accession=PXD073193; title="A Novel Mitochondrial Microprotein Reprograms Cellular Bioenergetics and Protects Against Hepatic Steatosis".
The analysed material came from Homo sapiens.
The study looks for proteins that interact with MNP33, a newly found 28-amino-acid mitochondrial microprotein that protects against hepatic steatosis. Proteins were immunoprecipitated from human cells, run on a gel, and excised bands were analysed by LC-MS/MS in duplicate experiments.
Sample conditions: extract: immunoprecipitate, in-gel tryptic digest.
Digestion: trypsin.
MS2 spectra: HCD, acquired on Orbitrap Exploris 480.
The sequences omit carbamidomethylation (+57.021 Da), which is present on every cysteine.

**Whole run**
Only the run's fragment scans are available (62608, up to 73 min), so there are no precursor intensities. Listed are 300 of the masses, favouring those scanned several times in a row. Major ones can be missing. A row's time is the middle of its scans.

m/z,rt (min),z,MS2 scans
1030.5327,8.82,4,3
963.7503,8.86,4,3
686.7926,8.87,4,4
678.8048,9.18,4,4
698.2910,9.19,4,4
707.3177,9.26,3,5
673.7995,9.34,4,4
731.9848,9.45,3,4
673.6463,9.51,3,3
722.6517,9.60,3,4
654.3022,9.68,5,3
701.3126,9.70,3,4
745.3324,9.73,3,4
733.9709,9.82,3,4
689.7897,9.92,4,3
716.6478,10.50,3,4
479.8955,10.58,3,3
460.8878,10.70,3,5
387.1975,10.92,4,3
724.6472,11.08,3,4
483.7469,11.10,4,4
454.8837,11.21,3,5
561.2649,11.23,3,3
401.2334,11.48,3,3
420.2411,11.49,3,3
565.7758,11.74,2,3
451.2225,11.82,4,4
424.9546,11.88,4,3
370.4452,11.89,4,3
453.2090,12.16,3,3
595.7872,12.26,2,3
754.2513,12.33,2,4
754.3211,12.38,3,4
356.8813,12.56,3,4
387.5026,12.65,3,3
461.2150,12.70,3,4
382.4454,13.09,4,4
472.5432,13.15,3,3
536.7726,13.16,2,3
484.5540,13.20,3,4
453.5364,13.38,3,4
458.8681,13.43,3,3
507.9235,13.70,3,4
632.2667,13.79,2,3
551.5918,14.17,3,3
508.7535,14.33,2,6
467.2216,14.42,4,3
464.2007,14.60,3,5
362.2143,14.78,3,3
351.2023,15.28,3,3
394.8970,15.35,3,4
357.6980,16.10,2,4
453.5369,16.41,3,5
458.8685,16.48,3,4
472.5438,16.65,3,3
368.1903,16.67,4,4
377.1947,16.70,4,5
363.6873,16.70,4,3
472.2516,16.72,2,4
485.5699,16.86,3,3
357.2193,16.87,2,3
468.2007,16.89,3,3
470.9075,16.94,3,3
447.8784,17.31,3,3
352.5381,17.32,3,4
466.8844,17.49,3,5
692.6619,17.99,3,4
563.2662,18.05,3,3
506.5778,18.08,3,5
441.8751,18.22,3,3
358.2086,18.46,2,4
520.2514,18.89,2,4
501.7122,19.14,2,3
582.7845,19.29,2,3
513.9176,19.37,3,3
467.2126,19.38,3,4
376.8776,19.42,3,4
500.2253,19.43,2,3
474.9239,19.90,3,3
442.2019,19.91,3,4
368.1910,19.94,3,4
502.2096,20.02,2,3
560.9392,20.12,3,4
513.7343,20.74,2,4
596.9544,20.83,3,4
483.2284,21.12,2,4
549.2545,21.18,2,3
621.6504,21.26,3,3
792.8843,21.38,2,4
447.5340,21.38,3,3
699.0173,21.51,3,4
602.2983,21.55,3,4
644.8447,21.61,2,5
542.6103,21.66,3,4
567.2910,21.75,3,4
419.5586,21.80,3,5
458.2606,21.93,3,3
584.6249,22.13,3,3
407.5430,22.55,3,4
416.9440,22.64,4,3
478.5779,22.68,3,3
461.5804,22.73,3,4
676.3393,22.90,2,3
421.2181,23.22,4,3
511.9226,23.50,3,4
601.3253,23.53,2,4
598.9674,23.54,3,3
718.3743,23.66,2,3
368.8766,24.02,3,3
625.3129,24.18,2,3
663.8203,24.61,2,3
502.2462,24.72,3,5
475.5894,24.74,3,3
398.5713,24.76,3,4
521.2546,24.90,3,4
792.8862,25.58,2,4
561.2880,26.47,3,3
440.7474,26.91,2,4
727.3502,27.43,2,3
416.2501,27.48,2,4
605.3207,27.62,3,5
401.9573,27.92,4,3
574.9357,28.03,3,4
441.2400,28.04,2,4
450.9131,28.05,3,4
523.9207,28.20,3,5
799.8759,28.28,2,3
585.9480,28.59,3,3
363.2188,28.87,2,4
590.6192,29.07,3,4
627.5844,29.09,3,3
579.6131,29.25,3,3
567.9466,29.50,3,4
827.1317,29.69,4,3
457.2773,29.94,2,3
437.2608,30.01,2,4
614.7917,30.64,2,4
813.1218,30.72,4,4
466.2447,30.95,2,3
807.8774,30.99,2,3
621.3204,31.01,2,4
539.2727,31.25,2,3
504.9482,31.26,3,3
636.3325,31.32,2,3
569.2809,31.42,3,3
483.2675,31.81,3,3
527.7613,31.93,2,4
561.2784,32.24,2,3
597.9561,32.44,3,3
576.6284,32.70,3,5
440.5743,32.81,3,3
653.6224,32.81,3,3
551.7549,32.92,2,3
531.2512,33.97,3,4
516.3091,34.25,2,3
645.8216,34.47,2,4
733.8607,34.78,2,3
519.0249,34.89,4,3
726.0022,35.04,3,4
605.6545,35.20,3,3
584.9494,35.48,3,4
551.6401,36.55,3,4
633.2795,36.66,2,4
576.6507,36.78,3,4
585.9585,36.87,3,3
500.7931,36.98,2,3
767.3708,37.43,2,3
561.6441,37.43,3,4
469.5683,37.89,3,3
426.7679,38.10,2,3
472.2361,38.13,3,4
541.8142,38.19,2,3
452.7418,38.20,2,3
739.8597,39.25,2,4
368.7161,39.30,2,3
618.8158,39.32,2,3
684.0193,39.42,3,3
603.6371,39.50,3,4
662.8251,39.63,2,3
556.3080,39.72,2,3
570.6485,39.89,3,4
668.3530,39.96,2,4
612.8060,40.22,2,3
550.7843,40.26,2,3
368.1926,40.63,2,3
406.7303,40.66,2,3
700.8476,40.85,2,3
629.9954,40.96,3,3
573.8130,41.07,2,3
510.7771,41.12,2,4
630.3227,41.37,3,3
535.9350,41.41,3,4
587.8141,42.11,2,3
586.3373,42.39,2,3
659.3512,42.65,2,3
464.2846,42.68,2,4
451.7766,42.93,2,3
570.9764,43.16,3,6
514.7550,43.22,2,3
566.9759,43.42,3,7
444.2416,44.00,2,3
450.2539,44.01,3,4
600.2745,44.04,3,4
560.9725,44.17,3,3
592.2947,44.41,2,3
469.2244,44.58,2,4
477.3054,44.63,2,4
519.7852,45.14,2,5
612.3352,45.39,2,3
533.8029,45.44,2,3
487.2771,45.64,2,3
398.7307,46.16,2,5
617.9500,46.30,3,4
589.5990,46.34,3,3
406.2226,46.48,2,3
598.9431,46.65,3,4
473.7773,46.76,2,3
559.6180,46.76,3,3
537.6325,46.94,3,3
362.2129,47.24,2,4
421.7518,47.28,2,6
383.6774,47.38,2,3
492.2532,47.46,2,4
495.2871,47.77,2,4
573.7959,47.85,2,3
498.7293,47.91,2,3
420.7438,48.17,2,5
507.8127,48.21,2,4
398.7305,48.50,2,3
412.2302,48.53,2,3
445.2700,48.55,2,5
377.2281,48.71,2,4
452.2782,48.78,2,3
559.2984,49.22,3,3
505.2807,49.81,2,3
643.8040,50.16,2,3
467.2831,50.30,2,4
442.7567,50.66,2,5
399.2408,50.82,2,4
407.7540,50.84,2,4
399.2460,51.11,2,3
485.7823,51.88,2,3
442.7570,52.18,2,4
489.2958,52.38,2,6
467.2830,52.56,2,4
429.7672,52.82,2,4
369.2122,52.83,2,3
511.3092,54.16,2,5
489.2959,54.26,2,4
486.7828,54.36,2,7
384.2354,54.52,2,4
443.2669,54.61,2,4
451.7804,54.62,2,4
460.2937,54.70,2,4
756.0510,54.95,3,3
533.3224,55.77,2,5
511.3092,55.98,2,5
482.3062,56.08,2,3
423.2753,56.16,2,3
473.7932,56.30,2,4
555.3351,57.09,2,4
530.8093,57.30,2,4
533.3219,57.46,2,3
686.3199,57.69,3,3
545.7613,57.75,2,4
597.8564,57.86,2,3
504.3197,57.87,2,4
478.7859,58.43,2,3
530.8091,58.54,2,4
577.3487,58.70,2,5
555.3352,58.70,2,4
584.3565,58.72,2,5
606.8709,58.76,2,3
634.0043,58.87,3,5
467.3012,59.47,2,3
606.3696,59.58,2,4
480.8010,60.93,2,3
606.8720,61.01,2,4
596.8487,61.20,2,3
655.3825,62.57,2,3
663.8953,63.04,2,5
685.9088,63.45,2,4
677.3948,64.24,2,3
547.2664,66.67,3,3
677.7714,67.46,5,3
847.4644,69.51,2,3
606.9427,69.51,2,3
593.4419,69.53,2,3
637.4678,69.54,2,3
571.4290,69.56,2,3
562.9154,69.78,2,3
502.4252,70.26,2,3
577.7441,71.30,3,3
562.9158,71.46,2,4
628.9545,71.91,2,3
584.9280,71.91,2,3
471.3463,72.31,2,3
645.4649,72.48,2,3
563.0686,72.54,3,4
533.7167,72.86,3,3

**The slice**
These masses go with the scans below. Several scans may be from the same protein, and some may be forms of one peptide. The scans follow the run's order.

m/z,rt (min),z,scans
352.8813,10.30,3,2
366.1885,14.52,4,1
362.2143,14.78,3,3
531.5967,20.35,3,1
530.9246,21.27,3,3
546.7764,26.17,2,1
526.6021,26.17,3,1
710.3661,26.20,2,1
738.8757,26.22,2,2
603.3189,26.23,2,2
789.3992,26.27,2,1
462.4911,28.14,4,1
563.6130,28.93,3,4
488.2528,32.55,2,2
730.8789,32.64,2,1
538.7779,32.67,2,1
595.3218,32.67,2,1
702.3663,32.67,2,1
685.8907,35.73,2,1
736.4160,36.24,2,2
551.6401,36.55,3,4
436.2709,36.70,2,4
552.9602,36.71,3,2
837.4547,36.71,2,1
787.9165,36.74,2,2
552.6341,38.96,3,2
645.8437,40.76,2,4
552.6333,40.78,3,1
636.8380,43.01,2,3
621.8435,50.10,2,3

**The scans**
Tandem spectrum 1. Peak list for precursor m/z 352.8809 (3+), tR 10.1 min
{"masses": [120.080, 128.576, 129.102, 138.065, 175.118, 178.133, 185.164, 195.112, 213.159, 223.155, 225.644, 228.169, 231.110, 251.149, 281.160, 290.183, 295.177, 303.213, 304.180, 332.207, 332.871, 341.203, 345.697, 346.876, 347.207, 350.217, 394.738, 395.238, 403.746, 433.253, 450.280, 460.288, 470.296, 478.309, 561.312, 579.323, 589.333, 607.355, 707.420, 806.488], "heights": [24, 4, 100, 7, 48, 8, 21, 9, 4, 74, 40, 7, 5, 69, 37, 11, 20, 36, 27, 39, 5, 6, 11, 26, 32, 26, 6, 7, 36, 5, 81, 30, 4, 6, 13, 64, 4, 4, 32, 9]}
Peptide matches: {"HIVKEFKR": "secure, 99%"}
From: Stress-70 protein, mitochondrial (HSPA9, P38646)
What each peak is: 175.118 -> y(1), 303.213 -> y(2), 450.280 -> y(3), 225.644 -> y(3)(2+), 579.323 -> y(4), 707.420 -> y(5), 806.488 -> y(6), 403.746 -> y(6)(2+), 460.288 -> y(7)(2+), 251.149 -> b(2), 350.217 -> b(3), 478.309 -> b(4), 607.355 -> b(5), 304.180 -> b(5)(2+), 433.253 -> y(3)-17, 561.312 -> y(4)-18, 281.160 -> y(4)-18(2+), 345.697 -> y(5)-17(2+), 394.738 -> y(6)-18(2+), 332.207 -> b(3)-18, 295.177 -> b(5)-18(2+), 223.155 -> a(2), 346.876 -> prec-18(3+), 347.207 -> prec-17(3+), 185.164 -> internal-IV-28, 213.159 -> internal-IV, 228.169 -> internal-VK, 470.296 -> internal-IVKE, 120.080 -> imm F

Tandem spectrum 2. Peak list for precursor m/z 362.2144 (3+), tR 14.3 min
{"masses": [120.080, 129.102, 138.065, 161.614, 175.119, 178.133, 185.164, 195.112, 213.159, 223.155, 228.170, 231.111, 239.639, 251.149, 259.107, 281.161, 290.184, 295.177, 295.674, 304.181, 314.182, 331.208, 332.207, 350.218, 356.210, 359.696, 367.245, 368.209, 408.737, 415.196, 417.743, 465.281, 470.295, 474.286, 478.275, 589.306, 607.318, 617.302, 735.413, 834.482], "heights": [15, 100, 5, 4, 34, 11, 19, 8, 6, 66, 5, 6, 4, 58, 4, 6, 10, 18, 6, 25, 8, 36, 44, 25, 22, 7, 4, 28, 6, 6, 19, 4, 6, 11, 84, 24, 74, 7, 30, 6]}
Relative to scan 1, the neutral mass is about 28.00 Da heavier. Recurring here: that scan's b(2), b(3), b(5)(2+) and y(1). Moved by the same mass, divided by the ion's charge: scan 1's y(2) to 331.208, y(3) to 478.275, y(3)(2+) to 239.639, y(4) to 607.318, y(5) to 735.413.
Peptide matches: {"HIVKEFK[Formyl]R": "probable, 90%"}
From: Stress-70 protein, mitochondrial (HSPA9, P38646)
What each peak is: 175.119 -> y(1), 331.208 -> y(2), 478.275 -> y(3), 239.639 -> y(3)(2+), 607.318 -> y(4), 735.413 -> y(5), 368.209 -> y(5)(2+), 834.482 -> y(6), 417.743 -> y(6)(2+), 474.286 -> y(7)(2+), 251.149 -> b(2), 350.218 -> b(3), 304.181 -> b(5)(2+), 314.182 -> y(2)-17, 589.306 -> y(4)-18, 359.696 -> y(5)-17(2+), 408.737 -> y(6)-18(2+), 465.281 -> y(7)-18(2+), 332.207 -> b(3)-18, 295.177 -> b(5)-18(2+), 223.155 -> a(2), 356.210 -> prec-18(3+), 185.164 -> internal-IV-28, 213.159 -> internal-IV, 228.170 -> internal-VK, 470.295 -> internal-IVKE, 120.080 -> imm F

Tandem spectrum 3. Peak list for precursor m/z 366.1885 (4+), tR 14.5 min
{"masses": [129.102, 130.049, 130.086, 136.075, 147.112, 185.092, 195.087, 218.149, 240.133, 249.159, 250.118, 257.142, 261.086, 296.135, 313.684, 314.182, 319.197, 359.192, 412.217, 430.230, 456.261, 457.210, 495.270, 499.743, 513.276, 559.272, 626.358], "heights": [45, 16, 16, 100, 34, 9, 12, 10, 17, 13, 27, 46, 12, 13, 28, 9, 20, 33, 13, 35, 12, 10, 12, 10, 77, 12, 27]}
Peptide matches: {"KETAENYLGHTAK": "secure, 99%"}
From: Stress-70 protein, mitochondrial (HSPA9, P38646)
What each peak is: 147.112 -> y(1), 218.149 -> y(2), 319.197 -> y(3), 456.261 -> y(4), 513.276 -> y(5), 257.142 -> y(5)(2+), 626.358 -> y(6), 313.684 -> y(6)(2+), 359.192 -> b(3), 430.230 -> b(4), 559.272 -> b(5), 129.102 -> y(1)-18, 130.086 -> y(1)-17, 495.270 -> y(5)-18, 240.133 -> b(2)-18, 412.217 -> b(4)-18, 195.087 -> internal-GH, 296.135 -> internal-GHT, 136.075 -> imm Y

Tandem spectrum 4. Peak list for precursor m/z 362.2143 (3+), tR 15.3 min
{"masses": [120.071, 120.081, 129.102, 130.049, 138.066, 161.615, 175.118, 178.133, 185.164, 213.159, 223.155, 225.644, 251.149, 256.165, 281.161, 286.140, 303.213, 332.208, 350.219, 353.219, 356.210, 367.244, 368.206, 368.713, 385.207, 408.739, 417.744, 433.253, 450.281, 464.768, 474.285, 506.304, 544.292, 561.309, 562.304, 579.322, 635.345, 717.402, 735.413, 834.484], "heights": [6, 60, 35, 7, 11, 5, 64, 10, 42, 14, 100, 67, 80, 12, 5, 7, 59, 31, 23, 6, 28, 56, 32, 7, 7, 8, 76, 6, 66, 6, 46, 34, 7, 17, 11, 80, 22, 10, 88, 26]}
The same precursor as scan 2. A modification may sit on another residue here, which would move the fragments between the two sites. The peaks in common include scan 2's b(2), b(3), y(1), y(5), y(5)(2+), y(6), y(6)(2+) and y(7)(2+).
Peptide matches: {"HIVK[Formyl]EFKR": "probable, 90%"}
From: Stress-70 protein, mitochondrial (HSPA9, P38646)
What each peak is: 175.118 -> y(1), 303.213 -> y(2), 450.281 -> y(3), 225.644 -> y(3)(2+), 579.322 -> y(4), 735.413 -> y(5), 368.206 -> y(5)(2+), 834.484 -> y(6), 417.744 -> y(6)(2+), 474.285 -> y(7)(2+), 251.149 -> b(2), 350.219 -> b(3), 506.304 -> b(4), 635.345 -> b(5), 433.253 -> y(3)-17, 561.309 -> y(4)-18, 281.161 -> y(4)-18(2+), 717.402 -> y(5)-18, 408.739 -> y(6)-18(2+), 332.208 -> b(3)-18, 223.155 -> a(2), 356.210 -> prec-18(3+), 185.164 -> internal-IV-28, 213.159 -> internal-IV, 256.165 -> internal-VK[Formyl], 286.140 -> internal-K[Formyl]E, 385.207 -> internal-VK[Formyl]E, 120.081 -> imm F

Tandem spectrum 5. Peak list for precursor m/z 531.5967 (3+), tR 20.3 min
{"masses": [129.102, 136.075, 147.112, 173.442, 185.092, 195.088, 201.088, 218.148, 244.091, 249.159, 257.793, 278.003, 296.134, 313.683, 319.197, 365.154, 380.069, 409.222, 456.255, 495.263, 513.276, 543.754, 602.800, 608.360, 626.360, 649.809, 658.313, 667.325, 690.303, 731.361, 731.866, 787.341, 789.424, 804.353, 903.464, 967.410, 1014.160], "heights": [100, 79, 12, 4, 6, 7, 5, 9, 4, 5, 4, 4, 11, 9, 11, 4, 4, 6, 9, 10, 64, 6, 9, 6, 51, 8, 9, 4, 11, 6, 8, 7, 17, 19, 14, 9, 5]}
Relative to scan 3, this peptide measures about 131.04 Da heavier. Shared peaks include scan 3's y(1), y(2), y(3), y(4), y(5), y(6) and y(6)(2+). Moved by the same mass: that scan's b(5) to 690.303 (b(6) here).
Peptide matches: {"MKETAENYLGHTAK": "secure, 99%"}
From: Stress-70 protein, mitochondrial (HSPA9, P38646)
What each peak is: 147.112 -> y(1), 218.148 -> y(2), 319.197 -> y(3), 456.255 -> y(4), 513.276 -> y(5), 626.360 -> y(6), 313.683 -> y(6)(2+), 789.424 -> y(7), 903.464 -> y(8), 602.800 -> y(11)(2+), 667.325 -> y(12)(2+), 731.361 -> y(13)(2+), 690.303 -> b(6), 804.353 -> b(7), 967.410 -> b(8), 129.102 -> y(1)-18, 495.263 -> y(5)-18, 658.313 -> y(12)-18(2+), 195.088 -> internal-GH, 201.088 -> internal-AE, 244.091 -> internal-EN, 296.134 -> internal-GHT, 136.075 -> imm Y, 731.866 -> y(13)(2+) 13C

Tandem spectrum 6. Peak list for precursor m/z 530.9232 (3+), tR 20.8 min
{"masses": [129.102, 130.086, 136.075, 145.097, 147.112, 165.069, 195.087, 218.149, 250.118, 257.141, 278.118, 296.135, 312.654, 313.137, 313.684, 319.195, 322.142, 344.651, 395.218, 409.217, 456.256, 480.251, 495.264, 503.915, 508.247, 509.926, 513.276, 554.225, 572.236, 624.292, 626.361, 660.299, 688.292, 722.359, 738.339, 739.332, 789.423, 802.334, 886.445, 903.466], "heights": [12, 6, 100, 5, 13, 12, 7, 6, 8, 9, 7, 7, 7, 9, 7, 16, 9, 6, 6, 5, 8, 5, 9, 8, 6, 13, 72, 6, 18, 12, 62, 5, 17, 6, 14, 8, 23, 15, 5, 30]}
Peptide matches: {"M[Oxidation]KETAE[Dehydrated]NYLGHTAK": "outside chance, 30%", "M[Oxidation]KE[Dehydrated]TAENYLGHTAK": "outside chance, 30%", "M[Oxidation]KET[Dehydrated]AENYLGHTAK": "outside chance, 30%"}
Localization is not certain.
From: Stress-70 protein, mitochondrial (HSPA9, P38646)
What each peak is, assuming the first: 147.112 -> y(1), 218.149 -> y(2), 319.195 -> y(3), 456.256 -> y(4), 513.276 -> y(5), 257.141 -> y(5)(2+), 626.361 -> y(6), 313.684 -> y(6)(2+), 789.423 -> y(7), 395.218 -> y(7)(2+), 903.466 -> y(8), 722.359 -> y(13)(2+), 688.292 -> b(6), 344.651 -> b(6)(2+), 802.334 -> b(7), 129.102 -> y(1)-18, 130.086 -> y(1)-17, 495.264 -> y(5)-18, 886.445 -> y(8)-17, 738.339 -> b(7)-64, 660.299 -> a(6), 195.087 -> internal-GH, 296.135 -> internal-GHT, 409.217 -> internal-LGHT, 136.075 -> imm Y

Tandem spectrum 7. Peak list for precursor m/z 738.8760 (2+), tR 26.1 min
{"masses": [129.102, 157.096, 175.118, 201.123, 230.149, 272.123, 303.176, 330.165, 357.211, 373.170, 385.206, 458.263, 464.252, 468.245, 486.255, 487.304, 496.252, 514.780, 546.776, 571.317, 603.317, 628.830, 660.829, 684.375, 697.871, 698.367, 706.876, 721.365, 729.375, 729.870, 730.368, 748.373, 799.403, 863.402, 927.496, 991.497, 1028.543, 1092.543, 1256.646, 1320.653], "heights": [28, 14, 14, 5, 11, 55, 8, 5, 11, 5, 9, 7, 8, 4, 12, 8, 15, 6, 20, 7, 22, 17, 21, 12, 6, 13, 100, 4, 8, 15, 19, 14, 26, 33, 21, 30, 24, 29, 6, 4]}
Peptide matches: {"GVDLTKDNM[Oxidation]ALQR": "secure, 99%"}
From: Stress-70 protein, mitochondrial (HSPA9, P38646)
What each peak is: 175.118 -> y(1), 303.176 -> y(2), 748.373 -> y(6), 863.402 -> y(7), 991.497 -> y(8), 496.252 -> y(8)(2+), 1092.543 -> y(9), 546.776 -> y(9)(2+), 603.317 -> y(10)(2+), 1320.653 -> y(11), 660.829 -> y(11)(2+), 157.096 -> b(2), 272.123 -> b(3), 385.206 -> b(4), 486.255 -> b(5), 729.375 -> b(7), 684.375 -> y(6)-64, 799.403 -> y(7)-64, 927.496 -> y(8)-64, 464.252 -> y(8)-64(2+), 1028.543 -> y(9)-64, 514.780 -> y(9)-64(2+), 571.317 -> y(10)-64(2+), 628.830 -> y(11)-64(2+), 468.245 -> b(5)-18, 129.102 -> a(2), 357.211 -> a(4), 706.876 -> prec-64(2+), 729.870 -> prec-18(2+), 730.368 -> prec-17(2+), 230.149 -> internal-TK, 330.165 -> internal-DLT

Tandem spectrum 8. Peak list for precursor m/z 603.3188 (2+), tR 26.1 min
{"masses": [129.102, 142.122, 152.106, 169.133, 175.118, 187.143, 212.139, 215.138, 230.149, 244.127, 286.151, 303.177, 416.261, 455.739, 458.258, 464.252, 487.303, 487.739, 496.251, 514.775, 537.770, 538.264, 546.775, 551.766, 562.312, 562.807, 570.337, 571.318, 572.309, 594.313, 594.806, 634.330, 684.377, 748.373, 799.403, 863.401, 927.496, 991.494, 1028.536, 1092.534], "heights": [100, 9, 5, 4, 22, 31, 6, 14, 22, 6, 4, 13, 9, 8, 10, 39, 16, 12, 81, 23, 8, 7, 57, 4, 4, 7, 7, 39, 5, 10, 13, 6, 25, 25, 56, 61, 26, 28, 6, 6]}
Relative to scan 7, this peptide measures about 271.11 Da lighter. Shared peaks include that scan's y(1), y(2), y(6), y(7), y(8), y(8)(2+), y(9) and y(9)(2+). Moved by the same mass: that scan's b(5) to 215.138 (b(2) here), b(7) to 458.258 (b(4) here).
Peptide matches: {"LTKDNM[Oxidation]ALQR": "secure, 99%"}
From: Stress-70 protein, mitochondrial (HSPA9, P38646)
What each peak is: 175.118 -> y(1), 303.177 -> y(2), 416.261 -> y(3), 634.330 -> y(5), 748.373 -> y(6), 863.401 -> y(7), 991.494 -> y(8), 496.251 -> y(8)(2+), 1092.534 -> y(9), 546.775 -> y(9)(2+), 215.138 -> b(2), 458.258 -> b(4), 286.151 -> y(2)-17, 570.337 -> y(5)-64, 684.377 -> y(6)-64, 799.403 -> y(7)-64, 927.496 -> y(8)-64, 464.252 -> y(8)-64(2+), 487.739 -> y(8)-17(2+), 514.775 -> y(9)-64(2+), 537.770 -> y(9)-18(2+), 538.264 -> y(9)-17(2+), 187.143 -> a(2), 571.318 -> prec-64(2+), 594.313 -> prec-18(2+), 594.806 -> prec-17(2+), 212.139 -> internal-TK-18, 230.149 -> internal-TK, 244.127 -> internal-KD

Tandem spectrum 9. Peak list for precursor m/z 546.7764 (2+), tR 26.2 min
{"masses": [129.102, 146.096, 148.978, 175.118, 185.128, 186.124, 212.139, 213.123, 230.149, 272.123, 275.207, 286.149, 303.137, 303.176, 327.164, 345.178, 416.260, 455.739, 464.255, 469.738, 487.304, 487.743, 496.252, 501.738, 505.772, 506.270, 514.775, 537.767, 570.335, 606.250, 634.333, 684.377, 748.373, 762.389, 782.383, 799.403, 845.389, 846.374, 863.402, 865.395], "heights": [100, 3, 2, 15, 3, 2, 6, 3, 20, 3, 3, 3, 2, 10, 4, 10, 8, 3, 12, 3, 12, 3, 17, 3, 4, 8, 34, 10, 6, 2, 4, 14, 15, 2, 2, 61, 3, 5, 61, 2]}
Relative to scan 8, this peptide measures about 113.08 Da lighter. Shared peaks include that scan's y(1), y(2), y(3), y(5), y(6), y(7) and y(8)(2+). Moved by the same mass: scan 8's b(4) to 345.178 (b(3) here).
Peptide matches: {"TKDNM[Oxidation]ALQR": "secure, 99%"}
From: Stress-70 protein, mitochondrial (HSPA9, P38646)
What each peak is: 175.118 -> y(1), 303.176 -> y(2), 416.260 -> y(3), 487.304 -> y(4), 634.333 -> y(5), 748.373 -> y(6), 863.402 -> y(7), 496.252 -> y(8)(2+), 230.149 -> b(2), 345.178 -> b(3), 606.250 -> b(5), 286.149 -> y(2)-17, 570.335 -> y(5)-64, 684.377 -> y(6)-64, 799.403 -> y(7)-64, 845.389 -> y(7)-18, 846.374 -> y(7)-17, 464.255 -> y(8)-64(2+), 487.743 -> y(8)-17(2+), 212.139 -> b(2)-18, 213.123 -> b(2)-17, 327.164 -> b(3)-18, 514.775 -> prec-64(2+), 537.767 -> prec-18(2+), 185.128 -> internal-AL

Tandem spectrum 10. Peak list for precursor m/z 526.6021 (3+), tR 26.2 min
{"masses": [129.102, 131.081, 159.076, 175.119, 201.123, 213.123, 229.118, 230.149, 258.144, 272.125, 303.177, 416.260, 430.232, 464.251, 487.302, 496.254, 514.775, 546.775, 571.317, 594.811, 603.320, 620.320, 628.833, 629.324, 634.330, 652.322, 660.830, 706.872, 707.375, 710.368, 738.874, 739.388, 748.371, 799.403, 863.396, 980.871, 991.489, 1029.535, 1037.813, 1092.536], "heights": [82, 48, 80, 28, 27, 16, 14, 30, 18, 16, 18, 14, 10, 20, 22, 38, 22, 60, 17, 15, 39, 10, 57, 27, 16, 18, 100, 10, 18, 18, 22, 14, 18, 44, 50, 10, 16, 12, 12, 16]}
Against scan 7, the neutral mass is about 101.05 Da heavier. Recurring here: scan 7's y(6), y(7), y(8), y(8)(2+), y(9), y(9)(2+), y(10)(2+) and y(11)(2+). Shifted by that mass: scan 7's b(2) to 258.144 (b(3) here).
Peptide matches: {"TGVDLTKDNM[Oxidation]ALQR": "secure, 99%"}
From: Stress-70 protein, mitochondrial (HSPA9, P38646)
What each peak is: 175.119 -> y(1), 303.177 -> y(2), 416.260 -> y(3), 487.302 -> y(4), 634.330 -> y(5), 748.371 -> y(6), 863.396 -> y(7), 991.489 -> y(8), 496.254 -> y(8)(2+), 1092.536 -> y(9), 546.775 -> y(9)(2+), 603.320 -> y(10)(2+), 660.830 -> y(11)(2+), 710.368 -> y(12)(2+), 738.874 -> y(13)(2+), 159.076 -> b(2), 258.144 -> b(3), 799.403 -> y(7)-64, 464.251 -> y(8)-64(2+), 514.775 -> y(9)-64(2+), 571.317 -> y(10)-64(2+), 594.811 -> y(10)-17(2+), 628.833 -> y(11)-64(2+), 652.322 -> y(11)-17(2+), 706.872 -> y(13)-64(2+), 131.081 -> a(2), 230.149 -> a(3), 201.123 -> internal-DL-28, 229.118 -> internal-DL, 272.125 -> internal-GVD

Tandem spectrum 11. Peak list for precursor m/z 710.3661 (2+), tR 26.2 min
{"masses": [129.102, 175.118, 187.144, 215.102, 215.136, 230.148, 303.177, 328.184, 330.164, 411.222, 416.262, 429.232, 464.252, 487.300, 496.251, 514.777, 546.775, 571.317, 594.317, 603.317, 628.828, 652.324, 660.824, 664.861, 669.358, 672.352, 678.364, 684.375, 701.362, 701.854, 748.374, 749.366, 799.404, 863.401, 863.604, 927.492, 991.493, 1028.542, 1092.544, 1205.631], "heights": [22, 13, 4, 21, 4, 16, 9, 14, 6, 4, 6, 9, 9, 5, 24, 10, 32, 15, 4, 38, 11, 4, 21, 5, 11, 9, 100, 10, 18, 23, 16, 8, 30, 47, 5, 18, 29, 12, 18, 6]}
Relative to scan 7, the neutral mass is about 57.02 Da lighter. Recurring here: scan 7's y(6), y(7), y(8), y(8)(2+), y(9), y(9)(2+), y(10)(2+) and y(11)(2+). Moved by the same mass: that scan's b(3) to 215.102 (b(2) here), b(4) to 328.184 (b(3) here), b(5) to 429.232 (b(4) here), b(7) to 672.352 (b(6) here).
Peptide matches: {"VDLTKDNM[Oxidation]ALQR": "secure, 99%"}
From: Stress-70 protein, mitochondrial (HSPA9, P38646)
What each peak is: 175.118 -> y(1), 303.177 -> y(2), 416.262 -> y(3), 487.300 -> y(4), 748.374 -> y(6), 863.401 -> y(7), 991.493 -> y(8), 496.251 -> y(8)(2+), 1092.544 -> y(9), 546.775 -> y(9)(2+), 1205.631 -> y(10), 603.317 -> y(10)(2+), 660.824 -> y(11)(2+), 215.102 -> b(2), 328.184 -> b(3), 429.232 -> b(4), 672.352 -> b(6), 684.375 -> y(6)-64, 799.404 -> y(7)-64, 927.492 -> y(8)-64, 464.252 -> y(8)-64(2+), 1028.542 -> y(9)-64, 514.777 -> y(9)-64(2+), 571.317 -> y(10)-64(2+), 594.317 -> y(10)-18(2+), 628.828 -> y(11)-64(2+), 411.222 -> b(4)-18, 678.364 -> prec-64(2+), 701.362 -> prec-18(2+), 701.854 -> prec-17(2+), 230.148 -> internal-TK, 330.164 -> internal-DLT

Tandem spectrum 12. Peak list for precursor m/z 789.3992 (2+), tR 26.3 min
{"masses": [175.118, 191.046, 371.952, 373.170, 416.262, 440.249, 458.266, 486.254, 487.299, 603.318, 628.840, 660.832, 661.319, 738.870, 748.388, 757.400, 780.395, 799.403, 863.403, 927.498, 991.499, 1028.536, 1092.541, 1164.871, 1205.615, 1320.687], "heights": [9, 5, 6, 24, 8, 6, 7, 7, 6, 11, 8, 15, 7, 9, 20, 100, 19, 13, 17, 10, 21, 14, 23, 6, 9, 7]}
The same neutral mass as scan 10, at another charge and at about the same time. Shared peaks include that scan's y(4), y(6), y(7), y(8), y(9), y(10)(2+), y(11)(2+) and y(13)(2+).
Peptide matches: {"TGVDLTKDNM[Oxidation]ALQR": "secure, 99%"}
From: Stress-70 protein, mitochondrial (HSPA9, P38646)
What each peak is: 175.118 -> y(1), 416.262 -> y(3), 487.299 -> y(4), 748.388 -> y(6), 863.403 -> y(7), 991.499 -> y(8), 1092.541 -> y(9), 1205.615 -> y(10), 603.318 -> y(10)(2+), 660.832 -> y(11)(2+), 738.870 -> y(13)(2+), 373.170 -> b(4), 486.254 -> b(5), 799.403 -> y(7)-64, 927.498 -> y(8)-64, 757.400 -> prec-64(2+), 780.395 -> prec-18(2+)

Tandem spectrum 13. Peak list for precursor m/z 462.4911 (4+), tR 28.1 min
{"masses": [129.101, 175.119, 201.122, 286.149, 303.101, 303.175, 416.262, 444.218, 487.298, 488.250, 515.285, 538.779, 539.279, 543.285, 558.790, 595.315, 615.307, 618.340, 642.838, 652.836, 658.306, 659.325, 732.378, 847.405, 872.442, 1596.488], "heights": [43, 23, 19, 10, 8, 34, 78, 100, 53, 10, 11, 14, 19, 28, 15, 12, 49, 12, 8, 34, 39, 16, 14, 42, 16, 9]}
Relative to scan 10, this peptide measures about 269.15 Da heavier. Recurring here: that scan's y(1), y(2), y(3) and y(4).
Peptide matches: {"RETGVDLTKDNMALQR": "secure, 99%"}
From: Stress-70 protein, mitochondrial (HSPA9, P38646)
What each peak is: 175.119 -> y(1), 303.175 -> y(2), 416.262 -> y(3), 487.298 -> y(4), 618.340 -> y(5), 732.378 -> y(6), 847.405 -> y(7), 488.250 -> y(8)(2+), 538.779 -> y(9)(2+), 595.315 -> y(10)(2+), 652.836 -> y(11)(2+), 286.149 -> b(2), 444.218 -> b(4), 543.285 -> b(5), 658.306 -> b(6), 872.442 -> b(8), 615.307 -> b(11)(2+)

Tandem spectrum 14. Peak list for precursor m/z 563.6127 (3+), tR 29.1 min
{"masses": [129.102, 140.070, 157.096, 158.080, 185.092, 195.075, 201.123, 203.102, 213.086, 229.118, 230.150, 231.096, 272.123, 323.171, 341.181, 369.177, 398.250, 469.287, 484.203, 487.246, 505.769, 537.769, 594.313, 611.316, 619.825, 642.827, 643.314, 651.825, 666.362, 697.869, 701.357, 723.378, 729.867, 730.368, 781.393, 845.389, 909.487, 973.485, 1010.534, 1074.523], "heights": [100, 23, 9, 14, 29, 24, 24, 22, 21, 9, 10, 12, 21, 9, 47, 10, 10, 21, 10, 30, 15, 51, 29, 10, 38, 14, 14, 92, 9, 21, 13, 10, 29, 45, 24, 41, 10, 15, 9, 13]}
Peptide matches: unidentified

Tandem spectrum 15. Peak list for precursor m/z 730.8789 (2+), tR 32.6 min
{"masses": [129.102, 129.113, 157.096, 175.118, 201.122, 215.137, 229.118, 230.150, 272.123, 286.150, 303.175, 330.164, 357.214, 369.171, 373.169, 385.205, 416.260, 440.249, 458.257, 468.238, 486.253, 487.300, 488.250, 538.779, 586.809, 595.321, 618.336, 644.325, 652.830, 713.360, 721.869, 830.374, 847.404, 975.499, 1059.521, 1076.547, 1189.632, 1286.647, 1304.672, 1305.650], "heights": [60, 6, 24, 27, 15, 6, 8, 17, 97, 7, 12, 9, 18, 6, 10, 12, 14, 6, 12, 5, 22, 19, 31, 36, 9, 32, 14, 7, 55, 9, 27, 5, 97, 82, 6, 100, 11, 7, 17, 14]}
Relative to scan 7, the neutral mass is about 15.99 Da lighter. Shared peaks include that scan's b(2), b(3), b(4), b(5), y(1) and y(2). Moved by the same mass, divided by the ion's charge: scan 7's y(7) to 847.404, y(8) to 975.499, y(8)(2+) to 488.250, y(9) to 1076.547, y(9)(2+) to 538.779.
Peptide matches: {"GVDLTKDNMALQR": "secure, 99%"}
From: Stress-70 protein, mitochondrial (HSPA9, P38646)
What each peak is: 175.118 -> y(1), 303.175 -> y(2), 416.260 -> y(3), 487.300 -> y(4), 618.336 -> y(5), 847.404 -> y(7), 975.499 -> y(8), 488.250 -> y(8)(2+), 1076.547 -> y(9), 538.779 -> y(9)(2+), 1189.632 -> y(10), 595.321 -> y(10)(2+), 652.830 -> y(11)(2+), 157.096 -> b(2), 272.123 -> b(3), 385.205 -> b(4), 486.253 -> b(5), 1286.647 -> b(12), 286.150 -> y(2)-17, 830.374 -> y(7)-17, 1059.521 -> y(9)-17, 586.809 -> y(10)-17(2+), 644.325 -> y(11)-17(2+), 468.238 -> b(5)-18, 129.102 -> a(2), 357.214 -> a(4), 458.257 -> a(5), 721.869 -> prec-18(2+), 201.122 -> internal-DL-28, 215.137 -> internal-LT, 229.118 -> internal-DL, 230.150 -> internal-TK, 330.164 -> internal-DLT, 129.113 -> imm R

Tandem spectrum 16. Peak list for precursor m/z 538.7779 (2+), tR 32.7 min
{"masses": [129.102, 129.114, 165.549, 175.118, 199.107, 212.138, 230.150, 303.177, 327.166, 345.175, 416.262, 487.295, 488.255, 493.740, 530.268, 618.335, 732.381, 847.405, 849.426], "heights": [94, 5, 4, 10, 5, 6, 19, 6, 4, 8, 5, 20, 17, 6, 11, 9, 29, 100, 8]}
Against scan 9, the neutral mass is about 16.00 Da lighter. Shared peaks include scan 9's b(2), b(3), y(1), y(2), y(3) and y(4). Shifted by that mass, divided by the ion's charge: scan 9's y(5) to 618.335, y(6) to 732.381, y(7) to 847.405, y(8)(2+) to 488.255.
Peptide matches: {"TKDNMALQR": "secure, 99%"}
From: Stress-70 protein, mitochondrial (HSPA9, P38646)
What each peak is: 175.118 -> y(1), 303.177 -> y(2), 416.262 -> y(3), 487.295 -> y(4), 618.335 -> y(5), 732.381 -> y(6), 847.405 -> y(7), 488.255 -> y(8)(2+), 230.150 -> b(2), 345.175 -> b(3), 212.138 -> b(2)-18, 327.166 -> b(3)-18, 530.268 -> prec-17(2+), 129.114 -> imm R

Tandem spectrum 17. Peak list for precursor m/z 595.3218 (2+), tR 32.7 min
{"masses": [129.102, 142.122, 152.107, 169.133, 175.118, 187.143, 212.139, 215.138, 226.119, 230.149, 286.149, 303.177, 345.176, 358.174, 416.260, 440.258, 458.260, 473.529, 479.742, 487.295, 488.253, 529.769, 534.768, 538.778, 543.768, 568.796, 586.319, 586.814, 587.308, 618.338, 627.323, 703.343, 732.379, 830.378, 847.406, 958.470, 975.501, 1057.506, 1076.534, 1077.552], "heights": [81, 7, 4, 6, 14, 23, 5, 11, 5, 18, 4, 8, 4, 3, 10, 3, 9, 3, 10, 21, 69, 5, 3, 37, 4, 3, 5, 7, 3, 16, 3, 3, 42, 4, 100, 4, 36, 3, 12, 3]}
Relative to scan 8, this peptide measures about 15.99 Da lighter. The peaks in common include that scan's b(2), b(4), y(1), y(2) and y(3). Shifted by that mass, divided by the ion's charge: scan 8's y(5) to 618.338, y(6) to 732.379, y(7) to 847.406, y(8) to 975.501, y(8)(2+) to 488.253.
Peptide matches: {"LTKDNMALQR": "secure, 99%"}
From: Stress-70 protein, mitochondrial (HSPA9, P38646)
What each peak is: 175.118 -> y(1), 303.177 -> y(2), 416.260 -> y(3), 487.295 -> y(4), 618.338 -> y(5), 732.379 -> y(6), 847.406 -> y(7), 975.501 -> y(8), 488.253 -> y(8)(2+), 538.778 -> y(9)(2+), 215.138 -> b(2), 458.260 -> b(4), 703.343 -> b(6), 286.149 -> y(2)-17, 830.378 -> y(7)-17, 958.470 -> y(8)-17, 479.742 -> y(8)-17(2+), 529.769 -> y(9)-18(2+), 187.143 -> a(2), 586.319 -> prec-18(2+), 212.139 -> internal-TK-18, 230.149 -> internal-TK, 345.176 -> internal-TKD, 358.174 -> internal-KDN

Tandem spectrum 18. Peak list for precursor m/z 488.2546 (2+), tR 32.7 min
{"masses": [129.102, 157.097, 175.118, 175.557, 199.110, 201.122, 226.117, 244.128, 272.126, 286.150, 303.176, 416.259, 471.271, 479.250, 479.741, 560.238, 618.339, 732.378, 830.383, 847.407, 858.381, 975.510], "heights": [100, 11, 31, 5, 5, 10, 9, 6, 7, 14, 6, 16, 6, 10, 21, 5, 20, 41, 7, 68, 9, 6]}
Against scan 16, the neutral mass is about 101.05 Da lighter. Shared peaks include scan 16's y(1), y(2), y(3), y(5), y(6) and y(7). Moved by the same mass: scan 16's b(3) to 244.128 (b(2) here).
Peptide matches: {"KDNMALQR": "secure, 99%"}
From: Stress-70 protein, mitochondrial (HSPA9, P38646)
What each peak is: 175.118 -> y(1), 303.176 -> y(2), 416.259 -> y(3), 618.339 -> y(5), 732.378 -> y(6), 847.407 -> y(7), 244.128 -> b(2), 286.150 -> y(2)-17, 830.383 -> y(7)-17, 226.117 -> b(2)-18, 479.250 -> prec-18(2+), 479.741 -> prec-17(2+)

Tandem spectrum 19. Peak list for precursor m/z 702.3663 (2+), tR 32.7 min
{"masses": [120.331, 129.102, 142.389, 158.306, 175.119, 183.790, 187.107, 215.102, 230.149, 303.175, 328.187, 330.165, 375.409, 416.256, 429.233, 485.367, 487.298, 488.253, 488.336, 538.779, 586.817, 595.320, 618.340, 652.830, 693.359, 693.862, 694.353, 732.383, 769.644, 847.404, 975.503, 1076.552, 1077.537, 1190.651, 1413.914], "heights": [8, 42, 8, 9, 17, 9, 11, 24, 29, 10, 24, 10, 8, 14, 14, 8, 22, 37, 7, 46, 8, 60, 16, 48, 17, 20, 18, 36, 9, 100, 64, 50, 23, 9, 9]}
Relative to scan 11, this peptide measures about 16.00 Da lighter. Shared peaks include that scan's b(2), b(3), b(4), y(1), y(2), y(3) and y(4). Moved by the same mass, divided by the ion's charge: that scan's y(6) to 732.383, y(7) to 847.404, y(8) to 975.503, y(8)(2+) to 488.253, y(9) to 1076.552.
Peptide matches: {"VDLTKDNMALQR": "secure, 99%"}
From: Stress-70 protein, mitochondrial (HSPA9, P38646)
What each peak is: 175.119 -> y(1), 303.175 -> y(2), 416.256 -> y(3), 487.298 -> y(4), 618.340 -> y(5), 732.383 -> y(6), 847.404 -> y(7), 975.503 -> y(8), 488.253 -> y(8)(2+), 1076.552 -> y(9), 538.779 -> y(9)(2+), 595.320 -> y(10)(2+), 652.830 -> y(11)(2+), 215.102 -> b(2), 328.187 -> b(3), 429.233 -> b(4), 586.817 -> y(10)-17(2+), 187.107 -> a(2), 693.359 -> prec-18(2+), 693.862 -> prec-17(2+), 230.149 -> internal-TK, 330.165 -> internal-DLT

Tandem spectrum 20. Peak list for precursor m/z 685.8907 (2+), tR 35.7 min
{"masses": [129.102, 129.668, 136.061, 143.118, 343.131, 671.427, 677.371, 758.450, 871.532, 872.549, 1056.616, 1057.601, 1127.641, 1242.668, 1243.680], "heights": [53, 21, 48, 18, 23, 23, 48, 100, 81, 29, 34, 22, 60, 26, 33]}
Peptide matches: {"KDAGQISGLNVLR": "secure, 99%"}
From: Stress-70 protein, mitochondrial (HSPA9, P38646)
What each peak is: 671.427 -> y(6), 758.450 -> y(7), 871.532 -> y(8), 1056.616 -> y(10), 1127.641 -> y(11), 1242.668 -> y(12), 677.371 -> prec-17(2+), 1243.680 -> y(12) 13C

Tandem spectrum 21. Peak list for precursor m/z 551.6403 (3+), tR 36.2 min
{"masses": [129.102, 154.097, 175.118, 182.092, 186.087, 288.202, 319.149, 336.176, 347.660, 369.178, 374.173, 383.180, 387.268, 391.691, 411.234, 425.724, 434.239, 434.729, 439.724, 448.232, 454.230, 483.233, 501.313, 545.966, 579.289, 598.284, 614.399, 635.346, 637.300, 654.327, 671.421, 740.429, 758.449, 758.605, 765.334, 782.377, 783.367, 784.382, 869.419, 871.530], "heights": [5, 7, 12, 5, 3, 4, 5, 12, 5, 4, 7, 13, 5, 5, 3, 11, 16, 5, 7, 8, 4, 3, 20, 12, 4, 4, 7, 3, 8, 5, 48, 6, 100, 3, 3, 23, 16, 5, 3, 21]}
Peptide matches: {"QATKD[Dehydrated]AGQISGLNVLR": "uncertain, 45%", "QAT[Dehydrated]KDAGQISGLNVLR": "uncertain, 40%"}
Localization is not certain.
From: Stress-70 protein, mitochondrial (HSPA9, P38646)
What each peak is, assuming the first: 175.118 -> y(1), 288.202 -> y(2), 387.268 -> y(3), 501.313 -> y(4), 614.399 -> y(5), 671.421 -> y(6), 758.449 -> y(7), 871.530 -> y(8), 654.327 -> b(7), 782.377 -> b(8), 391.691 -> b(8)(2+), 448.232 -> b(9)(2+), 740.429 -> y(7)-18, 182.092 -> b(2)-18, 411.234 -> b(4)-18, 579.289 -> b(6)-18, 637.300 -> b(7)-17, 319.149 -> b(7)-17(2+), 383.180 -> b(8)-17(2+), 439.724 -> b(9)-17(2+), 483.233 -> b(10)-17(2+), 545.966 -> prec-17(3+), 186.087 -> internal-GQ

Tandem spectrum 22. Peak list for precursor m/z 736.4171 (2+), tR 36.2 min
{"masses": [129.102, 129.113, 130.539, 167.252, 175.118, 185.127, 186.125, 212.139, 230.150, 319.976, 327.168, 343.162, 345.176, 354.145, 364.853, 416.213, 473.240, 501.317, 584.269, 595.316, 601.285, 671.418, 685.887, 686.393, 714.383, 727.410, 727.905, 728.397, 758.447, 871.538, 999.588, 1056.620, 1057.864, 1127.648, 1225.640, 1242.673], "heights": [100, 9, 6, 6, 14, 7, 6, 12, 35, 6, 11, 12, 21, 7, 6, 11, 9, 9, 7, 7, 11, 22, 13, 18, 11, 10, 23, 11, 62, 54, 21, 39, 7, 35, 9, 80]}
Compared with scan 20, the neutral mass is about 101.05 Da heavier. Shared peaks include scan 20's y(6), y(7), y(8), y(10), y(11) and y(12).
Peptide matches: {"TKDAGQISGLNVLR": "secure, 99%"}
From: Stress-70 protein, mitochondrial (HSPA9, P38646)
What each peak is: 175.118 -> y(1), 501.317 -> y(4), 671.418 -> y(6), 758.447 -> y(7), 871.538 -> y(8), 999.588 -> y(9), 1056.620 -> y(10), 1127.648 -> y(11), 1242.673 -> y(12), 685.887 -> y(13)(2+), 230.150 -> b(2), 345.176 -> b(3), 416.213 -> b(4), 473.240 -> b(5), 601.285 -> b(6), 714.383 -> b(7), 1225.640 -> y(12)-17, 212.139 -> b(2)-18, 327.168 -> b(3)-18, 584.269 -> b(6)-17, 727.410 -> prec-18(2+), 727.905 -> prec-17(2+), 129.113 -> imm R, 686.393 -> y(13)(2+) 13C

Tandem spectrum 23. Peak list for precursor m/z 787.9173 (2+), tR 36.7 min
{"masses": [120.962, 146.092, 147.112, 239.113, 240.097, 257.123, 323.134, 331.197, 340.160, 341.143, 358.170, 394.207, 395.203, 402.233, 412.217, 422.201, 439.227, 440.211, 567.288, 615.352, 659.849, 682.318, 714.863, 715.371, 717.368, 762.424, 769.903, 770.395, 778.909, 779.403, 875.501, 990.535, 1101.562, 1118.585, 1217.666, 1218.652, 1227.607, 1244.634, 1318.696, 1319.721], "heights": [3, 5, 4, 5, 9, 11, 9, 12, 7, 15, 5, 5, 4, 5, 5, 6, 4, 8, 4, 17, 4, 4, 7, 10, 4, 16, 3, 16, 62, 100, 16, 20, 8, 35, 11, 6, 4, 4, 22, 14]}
Peptide matches: {"QQTVQDLFGRAPSK": "secure, 99%"}
From: Stress-70 protein, mitochondrial (HSPA9, P38646)
What each peak is: 147.112 -> y(1), 331.197 -> y(3), 402.233 -> y(4), 615.352 -> y(6), 762.424 -> y(7), 875.501 -> y(8), 990.535 -> y(9), 1118.585 -> y(10), 1217.666 -> y(11), 1318.696 -> y(12), 659.849 -> y(12)(2+), 257.123 -> b(2), 358.170 -> b(3), 1244.634 -> b(11), 714.863 -> b(13)(2+), 1101.562 -> y(10)-17, 715.371 -> y(13)-17(2+), 239.113 -> b(2)-18, 240.097 -> b(2)-17, 340.160 -> b(3)-18, 341.143 -> b(3)-17, 439.227 -> b(4)-18, 440.211 -> b(4)-17, 567.288 -> b(5)-18, 682.318 -> b(6)-18, 1227.607 -> b(11)-17, 778.909 -> prec-18(2+), 779.403 -> prec-17(2+)

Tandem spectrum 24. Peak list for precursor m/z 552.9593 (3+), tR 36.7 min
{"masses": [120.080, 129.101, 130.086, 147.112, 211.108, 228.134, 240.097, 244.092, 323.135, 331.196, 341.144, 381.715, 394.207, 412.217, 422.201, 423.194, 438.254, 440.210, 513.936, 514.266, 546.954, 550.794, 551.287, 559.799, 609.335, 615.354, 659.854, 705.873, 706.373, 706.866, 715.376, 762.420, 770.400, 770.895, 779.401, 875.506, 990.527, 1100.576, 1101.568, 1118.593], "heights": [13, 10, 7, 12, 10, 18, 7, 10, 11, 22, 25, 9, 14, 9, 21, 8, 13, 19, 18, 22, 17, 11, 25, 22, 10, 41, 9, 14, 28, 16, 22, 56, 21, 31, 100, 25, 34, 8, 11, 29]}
Compared with scan 23, this peptide measures about 82.04 Da heavier. Recurring here: scan 23's y(1), y(3), y(6), y(7), y(8), y(9), y(10) and y(12)(2+). Moved by the same mass: scan 23's b(3) to 440.210 (b(4) here).
Peptide matches: {"VQQ[Ammonia-loss]TVQDLFGRAPSK": "probable, 90%"}
From: Stress-70 protein, mitochondrial (HSPA9, P38646)
What each peak is: 147.112 -> y(1), 331.196 -> y(3), 615.354 -> y(6), 762.420 -> y(7), 381.715 -> y(7)(2+), 875.506 -> y(8), 438.254 -> y(8)(2+), 990.527 -> y(9), 1118.593 -> y(10), 559.799 -> y(10)(2+), 609.335 -> y(11)(2+), 659.854 -> y(12)(2+), 715.376 -> y(13)(2+), 779.401 -> y(14)(2+), 228.134 -> b(2), 440.210 -> b(4), 129.101 -> y(1)-18, 130.086 -> y(1)-17, 1100.576 -> y(10)-18, 1101.568 -> y(10)-17, 550.794 -> y(10)-18(2+), 551.287 -> y(10)-17(2+), 706.373 -> y(13)-18(2+), 706.866 -> y(13)-17(2+), 770.400 -> y(14)-18(2+), 770.895 -> y(14)-17(2+), 211.108 -> b(2)-17, 422.201 -> b(4)-18, 412.217 -> a(4), 546.954 -> prec-18(3+), 240.097 -> internal-QQ[Ammonia-loss], 244.092 -> internal-QD, 323.135 -> internal-QQ[Ammonia-loss]T-18, 341.144 -> internal-QQ[Ammonia-loss]T, 120.080 -> imm F

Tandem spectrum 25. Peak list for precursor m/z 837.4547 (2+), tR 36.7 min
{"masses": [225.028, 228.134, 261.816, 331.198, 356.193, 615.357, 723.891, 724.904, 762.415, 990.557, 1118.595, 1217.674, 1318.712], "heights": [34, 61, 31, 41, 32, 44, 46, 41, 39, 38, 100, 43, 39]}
Compared with scan 24, the neutral mass is about 17.04 Da heavier. The peaks in common include scan 24's b(2), y(3), y(6) and y(10). Shifted by that mass, divided by the ion's charge: scan 24's y(13)(2+) to 723.891.
Peptide matches: {"VQQTVQDLFGRAPSK": "secure, 99%"}
From: Stress-70 protein, mitochondrial (HSPA9, P38646)
What each peak is: 331.198 -> y(3), 615.357 -> y(6), 1118.595 -> y(10), 1217.674 -> y(11), 1318.712 -> y(12), 723.891 -> y(13)(2+), 228.134 -> b(2), 356.193 -> b(3)

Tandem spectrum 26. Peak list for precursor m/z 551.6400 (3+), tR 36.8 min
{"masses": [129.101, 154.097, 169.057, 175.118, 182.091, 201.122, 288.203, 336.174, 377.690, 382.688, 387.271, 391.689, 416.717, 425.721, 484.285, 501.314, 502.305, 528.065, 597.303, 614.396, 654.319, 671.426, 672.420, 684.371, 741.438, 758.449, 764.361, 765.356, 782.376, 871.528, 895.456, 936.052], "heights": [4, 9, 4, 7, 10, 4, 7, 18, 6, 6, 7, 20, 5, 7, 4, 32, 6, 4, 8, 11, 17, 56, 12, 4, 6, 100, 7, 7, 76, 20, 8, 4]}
Peptide matches: {"QATKD[Dehydrated]AGQISGLNVLR": "uncertain, 50%", "QAT[Dehydrated]KDAGQISGLNVLR": "outside chance, 35%"}
Localization is not certain.
From: Stress-70 protein, mitochondrial (HSPA9, P38646)
What each peak is, assuming the first: 175.118 -> y(1), 288.203 -> y(2), 387.271 -> y(3), 501.314 -> y(4), 614.396 -> y(5), 671.426 -> y(6), 758.449 -> y(7), 871.528 -> y(8), 597.303 -> b(6), 654.319 -> b(7), 782.376 -> b(8), 391.689 -> b(8)(2+), 895.456 -> b(9), 484.285 -> y(4)-17, 182.091 -> b(2)-18, 764.361 -> b(8)-18, 765.356 -> b(8)-17, 382.688 -> b(8)-18(2+), 201.122 -> internal-IS

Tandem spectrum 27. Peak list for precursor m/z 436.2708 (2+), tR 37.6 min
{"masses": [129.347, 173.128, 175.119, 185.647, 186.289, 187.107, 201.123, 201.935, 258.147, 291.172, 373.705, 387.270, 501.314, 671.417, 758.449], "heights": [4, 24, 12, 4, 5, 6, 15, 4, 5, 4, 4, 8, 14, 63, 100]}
Relative to scan 22, the neutral mass is about 600.29 Da lighter. The peaks in common include that scan's y(1), y(4), y(6) and y(7).
Peptide matches: {"ISGLNVLR": "secure, 99%"}
From: Stress-70 protein, mitochondrial (HSPA9, P38646)
What each peak is: 175.119 -> y(1), 387.270 -> y(3), 501.314 -> y(4), 671.417 -> y(6), 758.449 -> y(7), 201.123 -> b(2), 258.147 -> b(3), 173.128 -> a(2)

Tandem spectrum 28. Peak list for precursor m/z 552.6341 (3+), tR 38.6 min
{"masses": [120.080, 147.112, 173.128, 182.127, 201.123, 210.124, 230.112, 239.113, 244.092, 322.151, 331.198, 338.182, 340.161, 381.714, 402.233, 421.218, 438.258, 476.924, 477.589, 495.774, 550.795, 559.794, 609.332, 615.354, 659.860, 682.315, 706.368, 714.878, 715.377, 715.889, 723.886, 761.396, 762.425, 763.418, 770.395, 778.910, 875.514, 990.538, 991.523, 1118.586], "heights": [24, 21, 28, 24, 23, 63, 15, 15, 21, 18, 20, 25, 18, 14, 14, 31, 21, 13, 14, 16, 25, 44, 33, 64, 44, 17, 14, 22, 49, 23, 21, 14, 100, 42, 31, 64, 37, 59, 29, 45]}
Peptide matches: no peptide assigned

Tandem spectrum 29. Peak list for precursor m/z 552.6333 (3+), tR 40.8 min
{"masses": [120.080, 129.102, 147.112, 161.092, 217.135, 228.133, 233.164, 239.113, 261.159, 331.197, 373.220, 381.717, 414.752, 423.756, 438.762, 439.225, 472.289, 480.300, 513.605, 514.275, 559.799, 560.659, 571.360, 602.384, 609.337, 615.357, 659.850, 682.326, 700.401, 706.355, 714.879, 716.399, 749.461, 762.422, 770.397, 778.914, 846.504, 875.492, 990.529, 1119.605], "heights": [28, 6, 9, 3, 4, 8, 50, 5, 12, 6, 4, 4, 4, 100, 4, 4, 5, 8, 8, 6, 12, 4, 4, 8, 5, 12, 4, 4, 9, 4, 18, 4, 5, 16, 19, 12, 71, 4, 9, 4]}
Relative to scan 25, the neutral mass is about 18.02 Da lighter. Recurring here: that scan's b(2), y(3) and y(6). Shifted by that mass, divided by the ion's charge: scan 25's y(13)(2+) to 714.879.
Peptide matches: {"VQQT[Dehydrated]VQDLFGRAPSK": "favoured, 80%"}
From: Stress-70 protein, mitochondrial (HSPA9, P38646), if the peptide is right
What each peak is: 147.112 -> y(1), 331.197 -> y(3), 615.357 -> y(6), 762.422 -> y(7), 381.717 -> y(7)(2+), 990.529 -> y(9), 559.799 -> y(10)(2+), 609.337 -> y(11)(2+), 714.879 -> y(13)(2+), 778.914 -> y(14)(2+), 228.133 -> b(2), 439.225 -> b(4), 129.102 -> y(1)-18, 770.397 -> y(14)-17(2+), 120.080 -> imm F

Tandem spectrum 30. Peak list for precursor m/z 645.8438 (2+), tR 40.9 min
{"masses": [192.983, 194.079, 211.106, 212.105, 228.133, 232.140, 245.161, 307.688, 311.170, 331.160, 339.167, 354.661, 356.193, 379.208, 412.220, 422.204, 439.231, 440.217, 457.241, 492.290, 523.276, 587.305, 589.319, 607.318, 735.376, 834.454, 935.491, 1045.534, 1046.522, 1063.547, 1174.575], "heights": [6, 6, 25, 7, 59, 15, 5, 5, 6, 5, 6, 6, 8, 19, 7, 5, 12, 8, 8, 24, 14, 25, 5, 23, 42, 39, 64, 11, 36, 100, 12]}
Relative to scan 25, this peptide measures about 383.22 Da lighter. Recurring here: that scan's b(2) and b(3). Moved by the same mass: that scan's y(6) to 232.140 (y(2) here), y(10) to 735.376 (y(6) here), y(12) to 935.491 (y(8) here).
Peptide matches: {"VQQTVQDLFGR": "secure, 99%"}
From: Stress-70 protein, mitochondrial (HSPA9, P38646)
What each peak is: 232.140 -> y(2), 379.208 -> y(3), 492.290 -> y(4), 607.318 -> y(5), 735.376 -> y(6), 935.491 -> y(8), 1063.547 -> y(9), 228.133 -> b(2), 356.193 -> b(3), 457.241 -> b(4), 1045.534 -> y(9)-18, 1046.522 -> y(9)-17, 523.276 -> y(9)-18(2+), 1174.575 -> y(10)-17, 587.305 -> y(10)-18(2+), 211.106 -> b(2)-17, 339.167 -> b(3)-17, 439.231 -> b(4)-18, 440.217 -> b(4)-17

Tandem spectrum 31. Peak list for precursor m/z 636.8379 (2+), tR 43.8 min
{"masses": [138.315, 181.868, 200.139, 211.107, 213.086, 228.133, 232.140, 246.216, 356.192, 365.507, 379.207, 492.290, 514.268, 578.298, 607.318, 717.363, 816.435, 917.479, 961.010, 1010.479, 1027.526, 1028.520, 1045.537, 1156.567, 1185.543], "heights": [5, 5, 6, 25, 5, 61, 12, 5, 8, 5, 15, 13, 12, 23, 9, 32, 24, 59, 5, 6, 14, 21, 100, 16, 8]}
Compared with scan 30, the neutral mass is about 18.01 Da lighter. The peaks in common include scan 30's b(2), b(3), y(2), y(3) and y(4). Shifted by that mass: scan 30's y(6) to 717.363, y(8) to 917.479, y(9) to 1045.537.
Peptide matches: {"VQQTVQD[Dehydrated]LFGR": "uncertain, 55%"}
From: Stress-70 protein, mitochondrial (HSPA9, P38646), if the peptide is right
What each peak is: 232.140 -> y(2), 379.207 -> y(3), 492.290 -> y(4), 717.363 -> y(6), 816.435 -> y(7), 917.479 -> y(8), 1045.537 -> y(9), 228.133 -> b(2), 356.192 -> b(3), 1027.526 -> y(9)-18, 1028.520 -> y(9)-17, 514.268 -> y(9)-18(2+), 1156.567 -> y(10)-17, 578.298 -> y(10)-18(2+), 211.107 -> b(2)-17, 200.139 -> a(2)

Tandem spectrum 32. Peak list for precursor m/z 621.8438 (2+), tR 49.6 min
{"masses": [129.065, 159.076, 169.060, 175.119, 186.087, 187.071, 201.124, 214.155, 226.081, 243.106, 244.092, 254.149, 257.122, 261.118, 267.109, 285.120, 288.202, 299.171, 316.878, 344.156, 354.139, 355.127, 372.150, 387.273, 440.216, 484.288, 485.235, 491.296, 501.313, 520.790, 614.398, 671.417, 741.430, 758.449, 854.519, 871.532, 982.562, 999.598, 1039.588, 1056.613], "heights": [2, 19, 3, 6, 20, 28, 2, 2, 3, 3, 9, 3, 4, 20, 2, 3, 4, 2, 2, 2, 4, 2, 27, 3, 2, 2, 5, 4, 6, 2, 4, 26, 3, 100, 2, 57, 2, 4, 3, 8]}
Compared with scan 20, the neutral mass is about 128.09 Da lighter. Shared peaks include that scan's y(6), y(7), y(8) and y(10).
Peptide matches: {"DAGQISGLNVLR": "secure, 99%"}
From: Stress-70 protein, mitochondrial (HSPA9, P38646)
What each peak is: 175.119 -> y(1), 288.202 -> y(2), 387.273 -> y(3), 501.313 -> y(4), 614.398 -> y(5), 671.417 -> y(6), 758.449 -> y(7), 871.532 -> y(8), 999.598 -> y(9), 1056.613 -> y(10), 187.071 -> b(2), 244.092 -> b(3), 372.150 -> b(4), 485.235 -> b(5), 484.288 -> y(4)-17, 741.430 -> y(7)-17, 982.562 -> y(9)-17, 491.296 -> y(9)-18(2+), 1039.588 -> y(10)-17, 169.060 -> b(2)-18, 226.081 -> b(3)-18, 354.139 -> b(4)-18, 355.127 -> b(4)-17, 159.076 -> a(2), 344.156 -> a(4), 129.065 -> internal-AG, 186.087 -> internal-GQ, 201.124 -> internal-IS, 257.122 -> internal-AGQ, 299.171 -> internal-GQI

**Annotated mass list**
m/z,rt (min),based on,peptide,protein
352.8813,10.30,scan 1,HIVKEFKR,HSPA9
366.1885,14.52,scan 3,KETAENYLGHTAK,HSPA9
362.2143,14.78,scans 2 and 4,HIVK[Formyl]EFKR,HSPA9
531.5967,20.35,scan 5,MKETAENYLGHTAK,HSPA9
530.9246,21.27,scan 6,M[Oxidation]KETAE[Dehydrated]NYLGHTAK (site uncertain),HSPA9
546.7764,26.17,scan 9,TKDNM[Oxidation]ALQR,HSPA9
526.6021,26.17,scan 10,TGVDLTKDNM[Oxidation]ALQR,HSPA9
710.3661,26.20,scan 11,VDLTKDNM[Oxidation]ALQR,HSPA9
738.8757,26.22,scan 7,GVDLTKDNM[Oxidation]ALQR,HSPA9
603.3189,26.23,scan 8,LTKDNM[Oxidation]ALQR,HSPA9
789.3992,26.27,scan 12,TGVDLTKDNM[Oxidation]ALQR,HSPA9
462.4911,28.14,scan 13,RETGVDLTKDNMALQR,HSPA9
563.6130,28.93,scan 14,unknown,-
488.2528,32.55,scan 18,KDNMALQR,HSPA9
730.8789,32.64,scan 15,GVDLTKDNMALQR,HSPA9
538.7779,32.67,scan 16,TKDNMALQR,HSPA9
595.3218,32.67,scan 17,LTKDNMALQR,HSPA9
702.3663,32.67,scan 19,VDLTKDNMALQR,HSPA9
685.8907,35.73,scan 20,KDAGQISGLNVLR,HSPA9
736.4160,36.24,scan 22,TKDAGQISGLNVLR,HSPA9
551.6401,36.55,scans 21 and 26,QATKD[Dehydrated]AGQISGLNVLR (site uncertain),HSPA9
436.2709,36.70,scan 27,ISGLNVLR,HSPA9
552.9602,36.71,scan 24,VQQ[Ammonia-loss]TVQDLFGRAPSK,HSPA9
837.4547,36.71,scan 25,VQQTVQDLFGRAPSK,HSPA9
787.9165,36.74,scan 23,QQTVQDLFGRAPSK,HSPA9
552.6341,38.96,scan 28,unknown,-
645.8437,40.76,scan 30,VQQTVQDLFGR,HSPA9
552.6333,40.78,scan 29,VQQT[Dehydrated]VQDLFGRAPSK (uncertain),"HSPA9, if the peptide is right"
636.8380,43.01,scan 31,VQQTVQD[Dehydrated]LFGR (uncertain),"HSPA9, if the peptide is right"
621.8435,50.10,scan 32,DAGQISGLNVLR,HSPA9

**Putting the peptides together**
- Scans 1, 2, 3, 4, 5, 6, 7, 8, 9, 10, 11, 12, 13, 15, 16, 17, 18, 19, 20, 21, 22, 23, 24, 25, 26, 27, 30 and 32: 18 peptides of Stress-70 protein, mitochondrial (HSPA9, P38646). These scans cover residues 174-187, 203-218, 285-307 and 395-409 of its 679 residues. Scans 29 and 31 may belong here too.